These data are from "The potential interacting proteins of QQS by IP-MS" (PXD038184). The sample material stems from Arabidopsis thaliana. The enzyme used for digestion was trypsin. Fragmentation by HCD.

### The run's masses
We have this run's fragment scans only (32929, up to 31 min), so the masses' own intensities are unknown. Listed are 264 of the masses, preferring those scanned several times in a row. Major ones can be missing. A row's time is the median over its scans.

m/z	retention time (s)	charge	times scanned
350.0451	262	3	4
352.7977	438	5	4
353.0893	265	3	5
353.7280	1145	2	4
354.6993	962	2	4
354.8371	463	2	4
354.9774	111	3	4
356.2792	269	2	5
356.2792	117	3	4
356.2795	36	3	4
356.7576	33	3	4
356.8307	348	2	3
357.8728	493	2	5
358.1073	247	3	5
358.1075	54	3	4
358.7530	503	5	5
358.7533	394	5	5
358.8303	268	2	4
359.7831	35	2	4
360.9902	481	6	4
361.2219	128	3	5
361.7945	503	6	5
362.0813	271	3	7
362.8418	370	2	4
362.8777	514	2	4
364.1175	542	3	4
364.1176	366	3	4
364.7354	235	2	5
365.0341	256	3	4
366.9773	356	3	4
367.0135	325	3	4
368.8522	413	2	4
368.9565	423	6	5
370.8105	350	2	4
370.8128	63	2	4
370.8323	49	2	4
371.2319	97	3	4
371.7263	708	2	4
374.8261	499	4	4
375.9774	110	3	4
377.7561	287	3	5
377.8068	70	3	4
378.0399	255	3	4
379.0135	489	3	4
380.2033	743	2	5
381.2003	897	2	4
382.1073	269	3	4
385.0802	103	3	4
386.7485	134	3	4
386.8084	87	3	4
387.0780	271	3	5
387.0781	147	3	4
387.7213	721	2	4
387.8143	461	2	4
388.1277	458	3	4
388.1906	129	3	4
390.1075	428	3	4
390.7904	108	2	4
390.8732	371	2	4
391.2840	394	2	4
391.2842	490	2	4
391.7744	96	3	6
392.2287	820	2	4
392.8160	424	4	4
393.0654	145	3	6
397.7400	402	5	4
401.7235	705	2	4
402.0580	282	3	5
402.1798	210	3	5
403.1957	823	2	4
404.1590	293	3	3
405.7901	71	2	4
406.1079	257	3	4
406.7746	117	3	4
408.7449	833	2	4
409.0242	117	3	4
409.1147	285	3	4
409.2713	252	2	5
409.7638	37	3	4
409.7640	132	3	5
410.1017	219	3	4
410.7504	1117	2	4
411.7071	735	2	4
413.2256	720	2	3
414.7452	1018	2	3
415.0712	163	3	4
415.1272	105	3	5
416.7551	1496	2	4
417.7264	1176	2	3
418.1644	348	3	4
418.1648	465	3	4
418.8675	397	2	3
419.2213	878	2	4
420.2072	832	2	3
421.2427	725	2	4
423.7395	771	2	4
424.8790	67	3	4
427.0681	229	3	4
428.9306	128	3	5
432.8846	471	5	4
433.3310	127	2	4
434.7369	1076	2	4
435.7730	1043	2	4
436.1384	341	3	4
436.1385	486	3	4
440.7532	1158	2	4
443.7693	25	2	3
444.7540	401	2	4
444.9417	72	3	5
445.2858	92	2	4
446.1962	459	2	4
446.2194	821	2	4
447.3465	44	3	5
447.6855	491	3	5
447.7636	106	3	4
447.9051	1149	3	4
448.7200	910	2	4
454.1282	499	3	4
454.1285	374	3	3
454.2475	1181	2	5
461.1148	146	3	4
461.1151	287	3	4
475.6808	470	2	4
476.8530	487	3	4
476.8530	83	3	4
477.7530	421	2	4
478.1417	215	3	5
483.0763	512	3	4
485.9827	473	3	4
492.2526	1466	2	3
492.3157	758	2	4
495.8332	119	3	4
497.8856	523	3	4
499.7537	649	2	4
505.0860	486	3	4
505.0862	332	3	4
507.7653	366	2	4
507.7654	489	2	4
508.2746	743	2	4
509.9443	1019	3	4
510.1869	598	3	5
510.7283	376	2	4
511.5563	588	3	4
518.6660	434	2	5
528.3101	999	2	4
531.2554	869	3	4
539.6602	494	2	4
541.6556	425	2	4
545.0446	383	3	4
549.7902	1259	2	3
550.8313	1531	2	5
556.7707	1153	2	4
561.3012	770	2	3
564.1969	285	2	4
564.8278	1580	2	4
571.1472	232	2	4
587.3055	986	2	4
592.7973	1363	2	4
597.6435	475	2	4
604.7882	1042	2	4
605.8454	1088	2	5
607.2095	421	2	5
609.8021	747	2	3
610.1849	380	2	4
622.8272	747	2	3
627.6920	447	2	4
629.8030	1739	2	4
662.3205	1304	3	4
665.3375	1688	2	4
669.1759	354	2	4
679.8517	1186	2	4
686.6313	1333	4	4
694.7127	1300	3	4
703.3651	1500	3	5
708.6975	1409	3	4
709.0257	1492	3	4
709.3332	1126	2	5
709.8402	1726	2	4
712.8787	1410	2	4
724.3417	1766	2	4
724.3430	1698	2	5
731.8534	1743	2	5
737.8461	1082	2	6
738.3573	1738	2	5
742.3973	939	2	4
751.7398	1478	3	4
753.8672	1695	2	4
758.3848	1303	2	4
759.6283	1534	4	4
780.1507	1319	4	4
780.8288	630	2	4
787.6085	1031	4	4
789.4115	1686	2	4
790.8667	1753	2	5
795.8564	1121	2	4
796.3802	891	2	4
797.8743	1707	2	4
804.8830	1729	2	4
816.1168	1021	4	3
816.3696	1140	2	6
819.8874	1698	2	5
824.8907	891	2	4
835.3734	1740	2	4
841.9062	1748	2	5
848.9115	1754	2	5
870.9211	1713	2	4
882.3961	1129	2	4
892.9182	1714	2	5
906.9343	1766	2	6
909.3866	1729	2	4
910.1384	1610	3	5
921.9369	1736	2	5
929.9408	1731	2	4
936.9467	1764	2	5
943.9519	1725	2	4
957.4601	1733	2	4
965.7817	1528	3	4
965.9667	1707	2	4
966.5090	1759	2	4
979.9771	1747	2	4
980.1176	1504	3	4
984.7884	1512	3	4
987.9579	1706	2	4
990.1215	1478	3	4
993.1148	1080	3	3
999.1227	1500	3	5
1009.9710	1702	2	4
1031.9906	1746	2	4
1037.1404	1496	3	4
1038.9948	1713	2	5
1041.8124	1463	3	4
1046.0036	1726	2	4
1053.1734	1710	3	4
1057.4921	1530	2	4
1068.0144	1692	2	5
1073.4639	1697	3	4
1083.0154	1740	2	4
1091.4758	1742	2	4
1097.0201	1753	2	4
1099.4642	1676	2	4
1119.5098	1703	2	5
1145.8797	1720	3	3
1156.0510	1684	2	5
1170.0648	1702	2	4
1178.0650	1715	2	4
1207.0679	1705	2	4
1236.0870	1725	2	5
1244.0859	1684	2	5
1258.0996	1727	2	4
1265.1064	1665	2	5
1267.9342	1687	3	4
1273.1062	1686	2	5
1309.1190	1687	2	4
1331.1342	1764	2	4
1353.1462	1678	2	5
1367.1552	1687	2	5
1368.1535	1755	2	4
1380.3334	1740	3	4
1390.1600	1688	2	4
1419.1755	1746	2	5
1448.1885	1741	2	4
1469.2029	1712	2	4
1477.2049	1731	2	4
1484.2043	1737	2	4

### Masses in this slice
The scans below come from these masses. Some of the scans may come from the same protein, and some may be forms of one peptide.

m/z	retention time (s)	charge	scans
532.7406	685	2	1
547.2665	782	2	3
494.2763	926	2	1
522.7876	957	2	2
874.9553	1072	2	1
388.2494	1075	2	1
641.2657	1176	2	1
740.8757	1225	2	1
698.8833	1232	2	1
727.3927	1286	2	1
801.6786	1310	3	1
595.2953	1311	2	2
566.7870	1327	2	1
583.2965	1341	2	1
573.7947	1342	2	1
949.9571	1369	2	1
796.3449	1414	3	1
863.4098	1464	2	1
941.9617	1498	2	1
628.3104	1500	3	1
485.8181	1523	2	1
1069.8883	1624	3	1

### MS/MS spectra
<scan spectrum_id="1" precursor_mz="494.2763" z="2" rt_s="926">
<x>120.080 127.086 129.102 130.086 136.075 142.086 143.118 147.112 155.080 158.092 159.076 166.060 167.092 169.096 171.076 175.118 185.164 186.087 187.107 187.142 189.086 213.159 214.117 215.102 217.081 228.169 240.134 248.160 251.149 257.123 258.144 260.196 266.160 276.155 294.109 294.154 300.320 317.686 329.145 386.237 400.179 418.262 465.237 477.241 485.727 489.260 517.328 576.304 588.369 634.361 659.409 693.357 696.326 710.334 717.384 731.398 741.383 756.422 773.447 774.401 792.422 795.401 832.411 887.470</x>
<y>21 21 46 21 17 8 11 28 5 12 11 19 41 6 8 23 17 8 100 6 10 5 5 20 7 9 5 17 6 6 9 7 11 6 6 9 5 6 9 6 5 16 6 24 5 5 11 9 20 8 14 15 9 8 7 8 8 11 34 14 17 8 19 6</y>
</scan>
Peak annotations: 147.112 y1 | 260.196 y2 | 418.262 y4 | 517.328 y5 | 588.369 y6 | 659.409 y7 | 773.447 y8 | 215.102 b2 | 329.145 b3 | 400.179 b4 | 129.102 y1-H2O | 130.086 y1-NH3 | 756.422 y8-NH3 | 710.334 b8-H2O | 187.107 a2 | 240.134 int(VGT-H2O) | 257.123 int(NAA) | 258.144 int(VGT)
ID: DVNAAVGTIK
Reliability: near certain
Protein: Tubulin alpha-5 chain (TUBA5, B9DHQ0) (or a close relative)

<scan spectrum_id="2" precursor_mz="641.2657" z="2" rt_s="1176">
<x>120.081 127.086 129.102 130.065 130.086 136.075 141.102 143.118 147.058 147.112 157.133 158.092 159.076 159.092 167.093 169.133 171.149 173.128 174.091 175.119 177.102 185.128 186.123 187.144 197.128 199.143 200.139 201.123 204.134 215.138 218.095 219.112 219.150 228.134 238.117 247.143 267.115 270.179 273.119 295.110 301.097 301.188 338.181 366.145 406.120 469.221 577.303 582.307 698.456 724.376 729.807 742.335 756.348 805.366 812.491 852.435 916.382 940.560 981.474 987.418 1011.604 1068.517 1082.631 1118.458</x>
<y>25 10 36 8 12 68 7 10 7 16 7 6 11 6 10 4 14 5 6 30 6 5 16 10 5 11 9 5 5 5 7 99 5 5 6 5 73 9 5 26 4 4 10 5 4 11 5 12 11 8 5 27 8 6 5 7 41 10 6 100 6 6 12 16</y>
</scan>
Peak annotations: 175.119 y1 | 338.181 y2 | 469.221 y3 | 582.307 y4 | 742.335 y5 | 916.382 y6 | 987.418 y7 | 1118.458 y8 | 295.110 b2 | 366.145 b3 | 158.092 y1-NH3 | 267.115 a2 | 406.120 int(AC[Propionamide]C[Carbamidomethyl]) | 136.075 immonium Y
ID: YMAC[Propionamide]C[Carbamidomethyl]LMYR
Reliability: very likely
Protein: Tubulin alpha-5 chain (TUBA5, B9DHQ0) (or a close relative)

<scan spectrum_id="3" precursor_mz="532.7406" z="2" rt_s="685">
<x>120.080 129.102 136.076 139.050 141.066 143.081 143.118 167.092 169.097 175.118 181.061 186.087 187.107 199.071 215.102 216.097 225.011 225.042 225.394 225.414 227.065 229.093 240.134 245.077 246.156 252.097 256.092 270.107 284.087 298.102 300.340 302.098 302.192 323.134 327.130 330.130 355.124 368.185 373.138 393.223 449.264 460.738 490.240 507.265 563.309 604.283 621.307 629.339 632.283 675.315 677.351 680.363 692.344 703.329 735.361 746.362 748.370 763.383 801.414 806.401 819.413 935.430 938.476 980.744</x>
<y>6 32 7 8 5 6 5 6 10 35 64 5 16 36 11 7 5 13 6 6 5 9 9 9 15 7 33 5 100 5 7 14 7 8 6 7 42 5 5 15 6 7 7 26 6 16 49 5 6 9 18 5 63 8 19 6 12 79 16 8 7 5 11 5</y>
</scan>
Peak annotations: 175.118 y1 | 246.156 y2 | 393.223 y3 | 507.265 y4 | 621.307 y5 | 692.344 y6 | 763.383 y7 | 935.430 y8 | 302.098 b2 | 373.138 b3 | 490.240 y4-NH3 | 604.283 y5-NH3 | 675.315 y6-NH3 | 746.362 y7-NH3 | 284.087 b2-H2O | 355.124 b3-H2O | 143.081 int(AA) | 186.087 int(AN) | 229.093 int(NN) | 120.080 immonium F
ID: ED[Carbamidomethyl]AANNFAR
Reliability: toss-up
Not ruled out: [Carbamidomethyl]-EDAANNFAR, long shot; E[Carbamidomethyl]DAANNFAR, long shot
These differ only in where the modification sits.
Protein: Tubulin alpha-5 chain (TUBA5, B9DHQ0) (or a close relative), if the peptide is right

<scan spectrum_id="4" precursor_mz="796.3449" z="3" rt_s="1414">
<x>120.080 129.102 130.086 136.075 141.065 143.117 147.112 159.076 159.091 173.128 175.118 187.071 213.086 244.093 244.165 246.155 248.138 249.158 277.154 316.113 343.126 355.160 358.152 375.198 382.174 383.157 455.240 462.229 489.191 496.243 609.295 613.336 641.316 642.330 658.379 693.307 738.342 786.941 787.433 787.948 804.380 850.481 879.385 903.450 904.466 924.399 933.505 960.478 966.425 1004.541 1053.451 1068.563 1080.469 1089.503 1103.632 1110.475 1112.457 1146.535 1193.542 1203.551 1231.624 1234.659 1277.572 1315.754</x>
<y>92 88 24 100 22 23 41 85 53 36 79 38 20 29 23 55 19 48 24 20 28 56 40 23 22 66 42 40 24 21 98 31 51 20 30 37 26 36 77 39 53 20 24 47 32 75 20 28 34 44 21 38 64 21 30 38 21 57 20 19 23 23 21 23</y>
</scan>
Peak annotations: 175.118 y1 | 246.155 y2 | 375.198 y3 | 462.229 y4 | 609.295 y5 | 738.342 y6 | 924.399 y8 | 1110.475 y9 | 455.240 b4 | 641.316 b5 | 804.380 b6 | 903.450 b7 | 960.478 b8 | 1089.503 b9 | 1146.535 b10 | 1277.572 b11 | 244.093 int(GEG) | 316.113 int(EGE) | 120.080 immonium F | 136.075 immonium Y | 159.091 immonium W
ID: AFVHWYVGEGME[Carbamidomethyl]EGEFSEAR
Reliability: long shot
Protein: Tubulin alpha-5 chain (TUBA5, B9DHQ0) (or a close relative), if the peptide is right

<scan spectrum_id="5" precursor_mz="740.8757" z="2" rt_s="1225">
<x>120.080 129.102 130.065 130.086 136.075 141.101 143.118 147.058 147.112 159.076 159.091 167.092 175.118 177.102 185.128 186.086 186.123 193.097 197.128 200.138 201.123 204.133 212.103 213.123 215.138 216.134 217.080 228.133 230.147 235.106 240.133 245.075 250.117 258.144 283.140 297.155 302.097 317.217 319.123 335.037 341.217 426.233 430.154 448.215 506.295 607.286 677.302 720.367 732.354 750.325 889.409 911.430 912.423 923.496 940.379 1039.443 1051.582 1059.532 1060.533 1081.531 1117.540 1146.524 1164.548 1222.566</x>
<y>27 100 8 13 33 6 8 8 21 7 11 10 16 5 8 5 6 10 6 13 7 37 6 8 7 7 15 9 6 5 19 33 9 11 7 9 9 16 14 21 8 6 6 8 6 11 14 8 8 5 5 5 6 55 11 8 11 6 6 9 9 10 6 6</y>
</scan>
Peak annotations: 147.112 y1 | 204.133 y2 | 317.217 y3 | 923.496 y8 | 1051.582 y9 | 245.075 b2 | 302.097 b3 | 430.154 b4 | 889.409 b8 | 129.102 y1-H2O | 130.086 y1-NH3 | 186.123 y2-H2O | 1146.524 b10-H2O | 217.080 a2 | 732.354 parent-NH3++ | 607.286 int(PFSFQ) | 720.367 int(PFSFQI) | 120.080 immonium F
ID: DEGQKPFSFQIGK
Reliability: near certain
Protein: Peptidyl-prolyl cis-trans isomerase FKBP12 (FKBP12, Q8LGG0)

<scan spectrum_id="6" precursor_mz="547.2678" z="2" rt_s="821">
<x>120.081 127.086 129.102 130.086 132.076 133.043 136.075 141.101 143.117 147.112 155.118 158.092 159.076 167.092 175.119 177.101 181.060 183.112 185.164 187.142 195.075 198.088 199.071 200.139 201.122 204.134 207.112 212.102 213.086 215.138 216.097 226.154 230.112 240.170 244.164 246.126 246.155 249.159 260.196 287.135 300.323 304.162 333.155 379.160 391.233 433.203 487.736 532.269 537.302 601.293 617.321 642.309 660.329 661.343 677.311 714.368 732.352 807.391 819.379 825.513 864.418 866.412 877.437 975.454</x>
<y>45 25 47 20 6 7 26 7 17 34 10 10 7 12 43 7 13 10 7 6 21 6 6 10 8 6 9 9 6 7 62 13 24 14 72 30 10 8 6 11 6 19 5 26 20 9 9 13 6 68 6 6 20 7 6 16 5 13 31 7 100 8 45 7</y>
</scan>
Peak annotations: 175.119 y1 | 304.162 y2 | 433.203 y3 | 532.269 y4 | 660.329 y5 | 807.391 y6 | 864.418 y7 | 230.112 b2 | 287.135 b3 | 158.092 y1-NH3 | 975.454 y8-NH3 | 487.736 y8-H2O++ | 212.102 b2-H2O | 213.086 b2-NH3 | 333.155 int(QGF) | 120.081 immonium F
ID: TQGFQVEER
Reliability: near certain
Protein: Branched-chain-amino-acid aminotransferase 3, chloroplastic (BCAT3, Q9M401)

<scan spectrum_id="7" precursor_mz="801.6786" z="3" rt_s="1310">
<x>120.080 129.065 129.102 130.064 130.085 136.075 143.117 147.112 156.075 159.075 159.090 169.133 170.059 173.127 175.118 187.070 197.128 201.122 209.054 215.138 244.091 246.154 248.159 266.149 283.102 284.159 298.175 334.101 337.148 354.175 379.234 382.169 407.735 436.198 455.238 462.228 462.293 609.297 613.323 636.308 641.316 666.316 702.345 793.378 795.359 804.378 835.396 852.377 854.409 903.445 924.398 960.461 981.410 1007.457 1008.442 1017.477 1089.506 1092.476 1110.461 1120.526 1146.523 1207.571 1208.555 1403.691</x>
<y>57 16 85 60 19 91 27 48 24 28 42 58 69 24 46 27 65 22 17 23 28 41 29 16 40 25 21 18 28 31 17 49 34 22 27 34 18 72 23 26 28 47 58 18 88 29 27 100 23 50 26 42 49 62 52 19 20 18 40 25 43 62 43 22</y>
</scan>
Peak annotations: 175.118 y1 | 246.154 y2 | 462.228 y4 | 609.297 y5 | 795.359 y6 | 852.377 y7 | 981.410 y8 | 1110.461 y9 | 455.238 b4 | 641.316 b5 | 804.378 b6 | 903.445 b7 | 960.461 b8 | 1089.506 b9 | 1146.523 b10 | 613.323 a5 | 244.091 int(GEG) | 120.080 immonium F | 136.075 immonium Y | 159.090 immonium W
ID: AFVHWYVGEGM[Oxidation]EEGE[Carbamidomethyl]FSEAR
Reliability: toss-up
Not ruled out: AFVHWYVGEGM[Oxidation]E[Carbamidomethyl]EGEFSEAR, long shot; AFVHWYVGEGM[Oxidation]EE[Carbamidomethyl]GEFSEAR, long shot
These differ only in where the modification sits.
Protein: Tubulin alpha-5 chain (TUBA5, B9DHQ0) (or a close relative), if the peptide is right

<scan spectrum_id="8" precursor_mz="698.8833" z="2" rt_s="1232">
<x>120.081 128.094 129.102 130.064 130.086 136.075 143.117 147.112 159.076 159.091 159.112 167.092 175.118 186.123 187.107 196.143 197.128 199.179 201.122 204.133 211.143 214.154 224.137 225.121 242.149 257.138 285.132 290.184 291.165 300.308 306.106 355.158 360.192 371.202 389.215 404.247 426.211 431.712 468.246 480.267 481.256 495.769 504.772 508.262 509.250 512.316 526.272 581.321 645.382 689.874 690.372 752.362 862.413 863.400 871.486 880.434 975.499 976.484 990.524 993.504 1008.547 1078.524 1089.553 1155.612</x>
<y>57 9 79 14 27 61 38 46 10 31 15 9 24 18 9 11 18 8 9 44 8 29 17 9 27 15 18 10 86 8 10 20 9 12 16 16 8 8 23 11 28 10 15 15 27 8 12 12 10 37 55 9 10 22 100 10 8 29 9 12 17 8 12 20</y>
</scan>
Peak annotations: 147.112 y1 | 204.133 y2 | 291.165 y3 | 404.247 y4 | 645.382 y6 | 871.486 y8 | 1008.547 y9 | 504.772 y9++ | 1155.612 y10 | 242.149 b2 | 389.215 b3 | 526.272 b4 | 752.362 b6 | 880.434 b7 | 993.504 b8 | 129.102 y1-H2O | 130.086 y1-NH3 | 186.123 y2-H2O | 187.107 y2-NH3 | 990.524 y9-H2O | 495.769 y9-H2O++ | 224.137 b2-H2O | 225.121 b2-NH3 | 371.202 b3-H2O | 508.262 b4-H2O | 509.250 b4-NH3 | 862.413 b7-H2O | 863.400 b7-NH3 | 431.712 b7-H2O++ | 975.499 b8-H2O | 976.484 b8-NH3 | 1089.553 b9-NH3 | 214.154 a2 | 689.874 parent-H2O++ | 690.372 parent-NH3++ | 201.122 int(IS) | 257.138 int(FH-CO) | 285.132 int(FH) | 355.158 int(PEQ) | 468.246 int(PEQL) | 581.321 int(PEQLI) | 120.081 immonium F
ID: QLFHPEQLISGK
Reliability: near certain
Protein: Tubulin alpha-5 chain (TUBA5, B9DHQ0) (or a close relative)

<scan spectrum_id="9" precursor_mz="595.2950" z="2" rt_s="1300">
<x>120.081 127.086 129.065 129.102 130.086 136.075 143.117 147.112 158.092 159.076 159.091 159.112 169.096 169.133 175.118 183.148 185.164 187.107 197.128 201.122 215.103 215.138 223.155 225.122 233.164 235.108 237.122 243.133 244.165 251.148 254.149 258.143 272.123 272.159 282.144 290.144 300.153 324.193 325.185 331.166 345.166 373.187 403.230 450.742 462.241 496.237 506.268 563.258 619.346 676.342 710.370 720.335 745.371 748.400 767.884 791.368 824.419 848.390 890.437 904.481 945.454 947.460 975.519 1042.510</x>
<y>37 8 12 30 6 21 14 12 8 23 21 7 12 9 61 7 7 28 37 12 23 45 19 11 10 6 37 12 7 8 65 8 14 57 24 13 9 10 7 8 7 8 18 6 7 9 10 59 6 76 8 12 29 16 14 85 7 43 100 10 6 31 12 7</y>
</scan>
Peak annotations: 175.118 y1 | 290.144 y2 | 403.230 y3 | 563.258 y4 | 676.342 y5 | 848.390 y6 | 947.460 y7 | 243.133 b2 | 158.092 y1-NH3 | 225.122 b2-H2O | 324.193 b3-H2O | 496.237 b4-H2O | 215.138 a2
ID: EIVD[Carbamidomethyl]LC[Carbamidomethyl]LDR
Reliability: toss-up
Not ruled out: E[Carbamidomethyl]IVDLC[Carbamidomethyl]LDR, long shot; [Carbamidomethyl]-EIVDLC[Carbamidomethyl]LDR, long shot
These differ only in where the modification sits.
Protein: Tubulin alpha-5 chain (TUBA5, B9DHQ0) (or a close relative), if the peptide is right

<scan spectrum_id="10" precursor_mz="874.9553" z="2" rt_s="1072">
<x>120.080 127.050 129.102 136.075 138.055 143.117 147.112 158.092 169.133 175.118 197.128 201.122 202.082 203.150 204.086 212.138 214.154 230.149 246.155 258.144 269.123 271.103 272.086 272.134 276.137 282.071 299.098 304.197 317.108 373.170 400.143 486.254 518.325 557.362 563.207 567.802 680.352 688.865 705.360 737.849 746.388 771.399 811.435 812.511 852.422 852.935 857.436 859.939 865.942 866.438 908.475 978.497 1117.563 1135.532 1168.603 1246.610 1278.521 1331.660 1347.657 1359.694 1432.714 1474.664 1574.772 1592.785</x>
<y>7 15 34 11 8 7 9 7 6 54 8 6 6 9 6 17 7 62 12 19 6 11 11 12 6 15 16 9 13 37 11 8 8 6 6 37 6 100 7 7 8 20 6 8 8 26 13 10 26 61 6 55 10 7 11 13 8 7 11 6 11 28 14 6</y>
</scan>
Peak annotations: 175.118 y1 | 978.497 y8 | 567.802 y9++ | 688.865 y11++ | 258.144 b2 | 373.170 b3 | 486.254 b4 | 771.399 b6 | 1347.657 b11 | 1574.772 b13 | 158.092 y1-NH3 | 272.134 y2-NH3 | 1117.563 y9-NH3 | 1246.610 y10-NH3 | 1359.694 y11-NH3 | 680.352 y11-NH3++ | 230.149 a2 | 865.942 parent-H2O++ | 866.438 parent-NH3++ | 136.075 immonium Y
ID: [Carbamidomethyl]-SLDIERPTYTNLNR
Reliability: long shot
Protein: Tubulin alpha-5 chain (TUBA5, B9DHQ0), if the peptide is right

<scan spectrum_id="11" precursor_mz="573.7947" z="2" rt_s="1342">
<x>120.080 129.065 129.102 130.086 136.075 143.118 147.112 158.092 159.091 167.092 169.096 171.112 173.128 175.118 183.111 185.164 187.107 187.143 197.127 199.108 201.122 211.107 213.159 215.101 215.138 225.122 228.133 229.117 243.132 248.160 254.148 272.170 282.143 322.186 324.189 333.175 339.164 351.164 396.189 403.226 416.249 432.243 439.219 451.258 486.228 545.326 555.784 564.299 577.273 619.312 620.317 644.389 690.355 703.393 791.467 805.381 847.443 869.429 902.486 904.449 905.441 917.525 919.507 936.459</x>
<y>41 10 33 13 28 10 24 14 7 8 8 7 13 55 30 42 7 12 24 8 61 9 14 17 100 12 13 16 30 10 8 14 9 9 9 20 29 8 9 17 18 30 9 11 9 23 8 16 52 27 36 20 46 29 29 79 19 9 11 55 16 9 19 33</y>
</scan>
Peak annotations: 175.118 y1 | 577.273 y4 | 690.355 y5 | 805.381 y6 | 904.449 y7 | 243.132 b2 | 158.092 y1-NH3 | 225.122 b2-H2O | 324.189 b3-H2O | 439.219 b4-H2O | 215.138 a2
ID: EIVDIC[Carbamidomethyl]LER
Reliability: toss-up
Not ruled out: EIVDLC[Propionamide]LDR, toss-up
More than one peptide fits the precursor and some of the fragments.

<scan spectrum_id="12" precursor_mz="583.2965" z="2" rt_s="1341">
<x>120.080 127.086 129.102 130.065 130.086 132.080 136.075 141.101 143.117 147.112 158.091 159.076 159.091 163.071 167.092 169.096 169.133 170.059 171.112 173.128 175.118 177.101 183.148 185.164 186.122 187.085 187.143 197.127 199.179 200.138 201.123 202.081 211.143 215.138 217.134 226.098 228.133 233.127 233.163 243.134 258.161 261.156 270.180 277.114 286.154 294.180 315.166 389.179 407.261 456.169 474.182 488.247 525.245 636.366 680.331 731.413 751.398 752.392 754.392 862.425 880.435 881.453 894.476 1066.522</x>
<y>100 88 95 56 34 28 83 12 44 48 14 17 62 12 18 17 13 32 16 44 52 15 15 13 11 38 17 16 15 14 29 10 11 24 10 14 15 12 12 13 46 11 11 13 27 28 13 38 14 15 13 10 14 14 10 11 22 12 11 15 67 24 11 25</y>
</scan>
Peak annotations: 147.112 y1 | 294.180 y2 | 407.261 y3 | 636.366 y5 | 751.398 y6 | 880.435 y7 | 1066.522 y8 | 286.154 b2 | 129.102 y1-H2O | 130.086 y1-NH3 | 862.425 y7-H2O | 525.245 y8-NH3++ | 258.161 a2 | 474.182 int(EDQT) | 120.080 immonium F | 159.091 immonium W
ID: VWEDQTLFK
Reliability: near certain
Protein: beta-galactosidase (AT9943_LOCUS13609, A0A7G2EWN3)

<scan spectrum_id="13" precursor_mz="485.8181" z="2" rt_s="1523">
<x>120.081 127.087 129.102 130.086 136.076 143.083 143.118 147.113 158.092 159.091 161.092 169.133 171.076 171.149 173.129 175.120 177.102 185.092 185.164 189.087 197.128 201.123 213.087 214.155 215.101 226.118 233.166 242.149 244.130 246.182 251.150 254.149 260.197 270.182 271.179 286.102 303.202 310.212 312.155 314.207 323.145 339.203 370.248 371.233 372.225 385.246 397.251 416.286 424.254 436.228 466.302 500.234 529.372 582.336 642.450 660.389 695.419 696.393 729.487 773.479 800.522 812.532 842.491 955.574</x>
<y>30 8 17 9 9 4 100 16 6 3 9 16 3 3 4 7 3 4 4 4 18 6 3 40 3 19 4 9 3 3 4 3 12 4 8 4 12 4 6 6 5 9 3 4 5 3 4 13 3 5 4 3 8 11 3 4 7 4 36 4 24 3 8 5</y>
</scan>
Peak annotations: 147.113 y1 | 246.182 y2 | 303.202 y3 | 416.286 y4 | 529.372 y5 | 642.450 y6 | 729.487 y7 | 800.522 y8 | 242.149 b2 | 129.102 y1-H2O | 130.086 y1-NH3 | 424.254 b4-H2O | 143.118 a1 | 214.155 a2 | 173.129 int(SI-CO) | 201.123 int(SI) | 270.182 int(LGV) | 314.207 int(SII) | 385.246 int(ASII)
ID: [Carbamidomethyl]-LASIILGVK
Reliability: very likely
Protein: Galactokinase (GAL1, Q9SEE5)

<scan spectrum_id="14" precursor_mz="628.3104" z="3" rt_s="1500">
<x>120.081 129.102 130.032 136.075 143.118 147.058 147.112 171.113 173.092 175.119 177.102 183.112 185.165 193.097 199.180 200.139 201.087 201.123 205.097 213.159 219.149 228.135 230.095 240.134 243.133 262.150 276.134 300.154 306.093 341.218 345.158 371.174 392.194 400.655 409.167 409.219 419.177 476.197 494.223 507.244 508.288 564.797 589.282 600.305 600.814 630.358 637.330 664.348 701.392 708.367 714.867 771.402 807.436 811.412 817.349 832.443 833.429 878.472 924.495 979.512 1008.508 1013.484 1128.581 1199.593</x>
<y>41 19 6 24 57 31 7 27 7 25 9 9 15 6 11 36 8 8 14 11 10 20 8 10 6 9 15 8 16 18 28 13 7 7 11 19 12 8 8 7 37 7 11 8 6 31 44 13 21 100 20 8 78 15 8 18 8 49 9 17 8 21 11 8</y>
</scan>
Peak annotations: 175.119 y1 | 262.150 y2 | 409.219 y3 | 508.288 y4 | 637.330 y5 | 708.367 y6 | 807.436 y7 | 878.472 y8 | 979.512 y9 | 171.113 b2 | 345.158 b3 | 476.197 b4 | 589.282 b5 | 392.194 y3-NH3 | 143.118 a2 | 173.092 int(TA) | 183.112 int(IS-H2O) | 201.087 int(AE) | 201.123 int(IS) | 300.154 int(VAE) | 306.093 int(C[Propionamide]M) | 419.177 int(C[Propionamide]MI) | 120.081 immonium F
ID: AVC[Propionamide]MISNNTAVAEVFSR
Reliability: very likely
Protein: Tubulin alpha-5 chain (TUBA5, B9DHQ0) (or a close relative)

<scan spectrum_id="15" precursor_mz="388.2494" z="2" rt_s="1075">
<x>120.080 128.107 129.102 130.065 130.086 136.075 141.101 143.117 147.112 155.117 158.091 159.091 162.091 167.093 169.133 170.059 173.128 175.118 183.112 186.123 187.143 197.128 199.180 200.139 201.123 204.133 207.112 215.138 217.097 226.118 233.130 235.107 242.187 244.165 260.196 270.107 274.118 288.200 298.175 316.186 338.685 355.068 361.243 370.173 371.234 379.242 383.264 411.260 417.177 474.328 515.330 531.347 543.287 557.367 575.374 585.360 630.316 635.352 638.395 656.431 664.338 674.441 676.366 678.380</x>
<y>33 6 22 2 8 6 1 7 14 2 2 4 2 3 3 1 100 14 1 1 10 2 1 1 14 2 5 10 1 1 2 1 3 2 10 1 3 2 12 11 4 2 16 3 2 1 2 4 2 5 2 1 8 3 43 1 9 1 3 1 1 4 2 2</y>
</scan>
Peak annotations: 147.112 y1 | 260.196 y2 | 361.243 y3 | 474.328 y4 | 575.374 y5 | 674.441 y6 | 201.123 b2 | 129.102 y1-H2O | 130.086 y1-NH3 | 242.187 y2-H2O | 557.367 y5-H2O | 656.431 y6-H2O | 183.112 b2-H2O | 173.128 a2 | 379.242 parent-H2O++ | 187.143 int(TL-CO) | 197.128 int(TL-H2O) | 215.138 int(TL) | 298.175 int(TLT-H2O) | 316.186 int(TLT)
ID: TVTLTLK
Reliability: near certain
Protein: Phosphoglucan phosphatase DSP4, chloroplastic (DSP4, Q9FEB5)

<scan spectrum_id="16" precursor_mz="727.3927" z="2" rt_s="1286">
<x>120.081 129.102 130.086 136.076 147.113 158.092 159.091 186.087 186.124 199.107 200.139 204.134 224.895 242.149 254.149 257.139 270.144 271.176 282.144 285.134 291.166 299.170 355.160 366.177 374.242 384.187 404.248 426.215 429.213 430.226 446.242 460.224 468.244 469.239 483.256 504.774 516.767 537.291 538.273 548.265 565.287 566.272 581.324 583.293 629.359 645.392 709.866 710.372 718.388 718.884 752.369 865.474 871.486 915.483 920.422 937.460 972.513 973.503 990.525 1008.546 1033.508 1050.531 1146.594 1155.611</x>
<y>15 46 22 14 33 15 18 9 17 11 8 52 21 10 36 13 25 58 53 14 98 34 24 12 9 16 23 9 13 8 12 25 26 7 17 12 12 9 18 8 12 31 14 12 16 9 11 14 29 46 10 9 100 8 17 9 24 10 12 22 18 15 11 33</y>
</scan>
Peak annotations: 147.113 y1 | 204.134 y2 | 291.166 y3 | 404.248 y4 | 645.392 y6 | 871.486 y8 | 1008.546 y9 | 504.774 y9++ | 1155.611 y10 | 186.087 b1 | 299.170 b2 | 446.242 b3 | 583.293 b4 | 937.460 b7 | 1050.531 b8 | 129.102 y1-H2O | 130.086 y1-NH3 | 186.124 y2-H2O | 990.525 y9-H2O | 282.144 b2-NH3 | 429.213 b3-NH3 | 565.287 b4-H2O | 566.272 b4-NH3 | 920.422 b7-NH3 | 460.224 b7-H2O++ | 1033.508 b8-NH3 | 516.767 b8-H2O++ | 1146.594 b9-NH3 | 158.092 a1 | 271.176 a2 | 718.388 parent-H2O++ | 718.884 parent-NH3++ | 242.149 int(QL) | 257.139 int(FH-CO) | 285.134 int(FH) | 355.160 int(PEQ) | 468.244 int(PEQL) | 581.324 int(PEQLI) | 120.081 immonium F
ID: [Carbamidomethyl]-QLFHPEQLISGK
Reliability: toss-up
Protein: Tubulin alpha-5 chain (TUBA5, B9DHQ0) (or a close relative), if the peptide is right

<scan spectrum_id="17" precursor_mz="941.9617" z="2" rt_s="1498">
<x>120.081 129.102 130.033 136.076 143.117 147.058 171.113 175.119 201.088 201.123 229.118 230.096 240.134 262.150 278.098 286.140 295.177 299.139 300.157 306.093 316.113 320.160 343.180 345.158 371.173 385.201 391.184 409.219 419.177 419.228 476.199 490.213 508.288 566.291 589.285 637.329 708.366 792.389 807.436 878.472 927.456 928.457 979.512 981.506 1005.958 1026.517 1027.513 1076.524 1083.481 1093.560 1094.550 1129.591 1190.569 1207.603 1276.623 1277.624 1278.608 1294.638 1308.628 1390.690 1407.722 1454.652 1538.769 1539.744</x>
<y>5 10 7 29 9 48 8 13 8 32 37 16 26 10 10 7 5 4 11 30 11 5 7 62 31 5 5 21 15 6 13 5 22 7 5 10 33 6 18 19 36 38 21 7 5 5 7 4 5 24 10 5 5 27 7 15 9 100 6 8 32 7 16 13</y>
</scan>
The same neutral mass as scan 14, at another charge and at about the same time. Shared peaks include scan 14's y2, y3, y4, y5, y6, y7, y8 and y9.
Peak annotations: 175.119 y1 | 262.150 y2 | 409.219 y3 | 508.288 y4 | 637.329 y5 | 708.366 y6 | 807.436 y7 | 878.472 y8 | 979.512 y9 | 1093.560 y10 | 1207.603 y11 | 1294.638 y12 | 1407.722 y13 | 1538.769 y14 | 171.113 b2 | 345.158 b3 | 476.199 b4 | 589.285 b5 | 1190.569 y11-NH3 | 1276.623 y12-H2O | 1390.690 y13-NH3 | 143.117 a2 | 201.088 int(AE) | 201.123 int(IS) | 229.118 int(EV) | 278.098 int(C[Propionamide]M-CO) | 300.157 int(VAE) | 306.093 int(C[Propionamide]M) | 419.177 int(C[Propionamide]MI) | 120.081 immonium F
ID: AVC[Propionamide]MISNNTAVAEVFSR
Reliability: very likely
Protein: Tubulin alpha-5 chain (TUBA5, B9DHQ0) (or a close relative)

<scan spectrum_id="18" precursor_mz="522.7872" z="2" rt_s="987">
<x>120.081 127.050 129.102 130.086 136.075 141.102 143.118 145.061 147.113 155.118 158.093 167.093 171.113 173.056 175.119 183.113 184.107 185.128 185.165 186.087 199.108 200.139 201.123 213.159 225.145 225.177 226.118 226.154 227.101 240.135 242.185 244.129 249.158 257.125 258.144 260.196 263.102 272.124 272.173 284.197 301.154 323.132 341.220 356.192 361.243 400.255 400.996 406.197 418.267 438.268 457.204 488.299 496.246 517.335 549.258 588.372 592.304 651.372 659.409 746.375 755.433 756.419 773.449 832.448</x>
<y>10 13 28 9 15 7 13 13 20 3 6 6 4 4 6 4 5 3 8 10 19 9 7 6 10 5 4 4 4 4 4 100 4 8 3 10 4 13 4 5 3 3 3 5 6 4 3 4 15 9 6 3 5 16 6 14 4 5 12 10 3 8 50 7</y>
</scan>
Relative to scan 1, the neutral mass is about 57.02 Da heavier. Recurring here: that scan's y1, y2, y4, y5, y6, y7 and y8. Moved by the same mass: scan 1's b2 to 272.124, b4 to 457.204.
Peak annotations: 147.113 y1 | 260.196 y2 | 361.243 y3 | 418.267 y4 | 517.335 y5 | 588.372 y6 | 659.409 y7 | 773.449 y8 | 173.056 b1 | 272.124 b2 | 457.204 b4 | 129.102 y1-H2O | 130.086 y1-NH3 | 242.185 y2-H2O | 400.255 y4-H2O | 755.433 y8-H2O | 756.419 y8-NH3 | 145.061 a1 | 244.129 a2 | 143.118 int(AV-CO) | 158.093 int(NA-CO) | 171.113 int(AV) | 186.087 int(NA) | 240.135 int(VGT-H2O) | 257.125 int(NAA) | 258.144 int(VGT) | 356.192 int(VNAA)
ID: [Carbamidomethyl]-DVNAAVGTIK
Reliability: toss-up
Not ruled out: D[Carbamidomethyl]VNAAVGTIK, long shot
These differ only in where the modification sits.
Protein: Tubulin alpha-5 chain (TUBA5, B9DHQ0) (or a close relative)

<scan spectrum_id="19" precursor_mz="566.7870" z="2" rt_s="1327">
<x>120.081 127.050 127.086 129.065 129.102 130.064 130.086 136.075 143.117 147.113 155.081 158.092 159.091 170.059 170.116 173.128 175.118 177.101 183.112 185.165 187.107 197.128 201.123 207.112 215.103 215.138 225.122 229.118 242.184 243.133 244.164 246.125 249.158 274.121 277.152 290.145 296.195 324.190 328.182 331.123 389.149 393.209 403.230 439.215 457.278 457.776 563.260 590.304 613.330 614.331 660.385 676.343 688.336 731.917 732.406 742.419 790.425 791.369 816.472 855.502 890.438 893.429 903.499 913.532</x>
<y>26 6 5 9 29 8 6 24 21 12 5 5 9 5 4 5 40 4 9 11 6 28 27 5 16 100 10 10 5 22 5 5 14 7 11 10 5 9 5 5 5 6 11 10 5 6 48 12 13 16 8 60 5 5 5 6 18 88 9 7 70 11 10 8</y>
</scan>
Peak annotations: 175.118 y1 | 290.145 y2 | 403.230 y3 | 563.260 y4 | 676.343 y5 | 791.369 y6 | 890.438 y7 | 243.133 b2 | 158.092 y1-NH3 | 225.122 b2-H2O | 324.190 b3-H2O | 439.215 b4-H2O | 215.138 a2 | 187.107 int(VD-CO) | 201.123 int(DL-CO) | 215.103 int(VD) | 229.118 int(DL) | 246.125 int(LC[Carbamidomethyl]-CO) | 274.121 int(LC[Carbamidomethyl]) | 389.149 int(DLC[Carbamidomethyl])
ID: EIVDLC[Carbamidomethyl]LDR
Reliability: near certain
Protein: Tubulin alpha-5 chain (TUBA5, B9DHQ0) (or a close relative)

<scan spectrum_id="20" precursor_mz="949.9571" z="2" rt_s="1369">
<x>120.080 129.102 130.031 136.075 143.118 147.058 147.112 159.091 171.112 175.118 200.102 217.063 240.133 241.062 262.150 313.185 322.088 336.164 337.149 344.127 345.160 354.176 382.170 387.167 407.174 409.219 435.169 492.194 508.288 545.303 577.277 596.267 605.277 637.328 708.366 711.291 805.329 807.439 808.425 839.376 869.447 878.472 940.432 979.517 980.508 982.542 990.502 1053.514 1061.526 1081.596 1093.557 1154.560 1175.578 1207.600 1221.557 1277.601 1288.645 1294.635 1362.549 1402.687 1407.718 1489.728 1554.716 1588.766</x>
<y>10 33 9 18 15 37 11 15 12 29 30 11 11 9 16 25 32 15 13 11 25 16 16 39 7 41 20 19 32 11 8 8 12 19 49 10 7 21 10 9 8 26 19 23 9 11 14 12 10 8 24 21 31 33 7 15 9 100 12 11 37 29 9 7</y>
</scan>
Against scan 14, this peptide measures about 15.99 Da heavier. Shared peaks include scan 14's y2, y3, y4, y5, y6, y7, y8 and y9. Shifted by that mass: that scan's b4 to 492.194, b5 to 605.277.
Peak annotations: 175.118 y1 | 262.150 y2 | 409.219 y3 | 508.288 y4 | 637.328 y5 | 708.366 y6 | 807.439 y7 | 878.472 y8 | 979.517 y9 | 1093.557 y10 | 1207.600 y11 | 1294.635 y12 | 1407.718 y13 | 171.112 b2 | 345.160 b3 | 492.194 b4 | 605.277 b5 | 1277.601 y12-NH3 | 143.118 a2 | 322.088 int(C[Propionamide]M[Oxidation]) | 435.169 int(C[Propionamide]M[Oxidation]I) | 120.080 immonium F
ID: AVC[Propionamide]M[Oxidation]ISNNTAVAEVFSR
Reliability: very likely
Protein: Tubulin alpha-5 chain (TUBA5, B9DHQ0) (or a close relative)

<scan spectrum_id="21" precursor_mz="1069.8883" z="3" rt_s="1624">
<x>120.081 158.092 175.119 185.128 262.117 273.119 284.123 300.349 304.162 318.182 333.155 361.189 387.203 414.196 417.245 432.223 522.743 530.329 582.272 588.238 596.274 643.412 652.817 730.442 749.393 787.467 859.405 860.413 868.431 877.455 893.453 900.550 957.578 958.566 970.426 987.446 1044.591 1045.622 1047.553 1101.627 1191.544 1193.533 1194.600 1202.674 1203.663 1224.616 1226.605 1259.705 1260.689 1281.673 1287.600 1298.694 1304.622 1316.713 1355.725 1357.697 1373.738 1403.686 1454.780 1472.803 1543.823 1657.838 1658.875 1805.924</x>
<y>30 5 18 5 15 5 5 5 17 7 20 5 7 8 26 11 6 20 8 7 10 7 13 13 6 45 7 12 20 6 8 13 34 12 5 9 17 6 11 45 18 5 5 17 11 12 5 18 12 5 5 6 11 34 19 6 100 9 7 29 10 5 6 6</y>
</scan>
Peak annotations: 175.119 y1 | 304.162 y2 | 417.245 y3 | 530.329 y4 | 643.412 y5 | 730.442 y6 | 787.467 y7 | 900.550 y8 | 957.578 y9 | 1044.591 y10 | 1101.627 y11 | 1202.674 y12 | 1259.705 y13 | 1316.713 y14 | 1373.738 y15 | 1472.803 y16 | 1543.823 y17 | 185.128 b2 | 414.196 b4 | 588.238 b5 | 859.405 b8 | 987.446 b9 | 1191.544 b11 | 1304.622 b12 | 1403.686 b13 | 158.092 y1-NH3 | 1298.694 y14-H2O | 1355.725 y15-H2O | 970.426 b9-NH3 | 1287.600 b12-NH3 | 262.117 int(FN) | 273.119 int(GGGT) | 318.182 int(GFL) | 333.155 int(QGF) | 361.189 int(VFN) | 432.223 int(VFNA) | 120.081 immonium F
ID: LADNC[Propionamide]TGLQGFLVFNAVGGGTGSGLGSLLLER
Reliability: very likely
Protein: Tubulin alpha-5 chain (TUBA5, B9DHQ0) (or a close relative)

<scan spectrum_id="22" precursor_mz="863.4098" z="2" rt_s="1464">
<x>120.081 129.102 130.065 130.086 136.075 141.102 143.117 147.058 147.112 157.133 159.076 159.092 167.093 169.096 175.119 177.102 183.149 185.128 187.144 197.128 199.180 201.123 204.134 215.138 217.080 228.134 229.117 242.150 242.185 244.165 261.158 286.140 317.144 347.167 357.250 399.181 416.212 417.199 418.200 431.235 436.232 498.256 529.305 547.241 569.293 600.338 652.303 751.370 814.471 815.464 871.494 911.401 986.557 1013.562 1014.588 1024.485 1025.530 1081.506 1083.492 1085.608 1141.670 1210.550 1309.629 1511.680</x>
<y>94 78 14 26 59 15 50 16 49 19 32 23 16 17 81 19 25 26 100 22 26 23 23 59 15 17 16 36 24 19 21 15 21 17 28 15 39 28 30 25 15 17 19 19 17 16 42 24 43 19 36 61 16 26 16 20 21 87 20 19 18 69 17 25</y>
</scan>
Peak annotations: 175.119 y1 | 347.167 y3 | 418.200 y4 | 652.303 y6 | 751.370 y7 | 911.401 y8 | 1024.485 y9 | 1081.506 y10 | 1210.550 y11 | 1309.629 y12 | 1511.680 y14 | 215.138 b2 | 417.199 b4 | 197.128 b2-H2O | 498.256 b5-H2O | 187.144 a2 | 201.123 int(LS) | 229.117 int(VE) | 286.140 int(VEG) | 120.081 immonium F
ID: TLSDVEGLC[Carbamidomethyl]VSFAGDR
Reliability: near certain
Protein: Galactokinase (GAL1, Q9SEE5)

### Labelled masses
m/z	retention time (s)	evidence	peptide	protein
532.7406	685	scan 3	ED[Carbamidomethyl]AANNFAR (uncertain)	TUBA5 (or a close relative), if the peptide is right
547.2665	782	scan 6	TQGFQVEER	BCAT3
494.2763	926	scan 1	DVNAAVGTIK	TUBA5 (or a close relative)
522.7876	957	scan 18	[Carbamidomethyl]-DVNAAVGTIK (site uncertain)	TUBA5 (or a close relative)
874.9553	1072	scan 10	[Carbamidomethyl]-SLDIERPTYTNLNR (only a guess)	TUBA5, if the peptide is right
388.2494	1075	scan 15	TVTLTLK	DSP4
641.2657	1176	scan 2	YMAC[Propionamide]C[Carbamidomethyl]LMYR	TUBA5 (or a close relative)
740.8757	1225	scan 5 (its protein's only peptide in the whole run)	DEGQKPFSFQIGK	FKBP12 (rests on one peptide)
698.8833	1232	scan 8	QLFHPEQLISGK	TUBA5 (or a close relative)
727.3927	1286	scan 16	[Carbamidomethyl]-QLFHPEQLISGK (only a guess)	TUBA5 (or a close relative), if the peptide is right
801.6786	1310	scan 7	AFVHWYVGEGM[Oxidation]EEGE[Carbamidomethyl]FSEAR (only a guess)	TUBA5 (or a close relative), if the peptide is right
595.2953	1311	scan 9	EIVD[Carbamidomethyl]LC[Carbamidomethyl]LDR (only a guess)	TUBA5 (or a close relative), if the peptide is right
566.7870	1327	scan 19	EIVDLC[Carbamidomethyl]LDR	TUBA5 (or a close relative)
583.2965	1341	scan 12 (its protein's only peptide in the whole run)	VWEDQTLFK	beta-galactosidase (A0A7G2EWN3) (rests on one peptide)
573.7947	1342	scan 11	EIVDIC[Carbamidomethyl]LER (only a guess)	-
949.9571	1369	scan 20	AVC[Propionamide]M[Oxidation]ISNNTAVAEVFSR	TUBA5 (or a close relative)
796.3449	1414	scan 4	AFVHWYVGEGME[Carbamidomethyl]EGEFSEAR (only a guess)	TUBA5 (or a close relative), if the peptide is right
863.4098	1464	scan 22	TLSDVEGLC[Carbamidomethyl]VSFAGDR	GAL1
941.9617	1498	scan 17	AVC[Propionamide]MISNNTAVAEVFSR	TUBA5 (or a close relative)
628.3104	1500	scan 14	AVC[Propionamide]MISNNTAVAEVFSR	TUBA5 (or a close relative)
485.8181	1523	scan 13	[Carbamidomethyl]-LASIILGVK	GAL1
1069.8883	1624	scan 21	LADNC[Propionamide]TGLQGFLVFNAVGGGTGSGLGSLLLER	TUBA5 (or a close relative)

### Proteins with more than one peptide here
- Scans 1, 2, 8, 14, 17, 18, 19, 20 and 21: 6 peptides of Tubulin alpha-5 chain (TUBA5, B9DHQ0). These scans cover residues 85-96, 113-121, 125-156, 312-320, 327-336 and 374-390 of its 450 residues. Each could also come from a close relative. Scans 3, 4, 7, 9, 10 and 16 may belong here too.
- Scans 13 and 22: 2 peptides of Galactokinase (GAL1, Q9SEE5). These scans cover residues 271-279 and 293-308 of its 496 residues.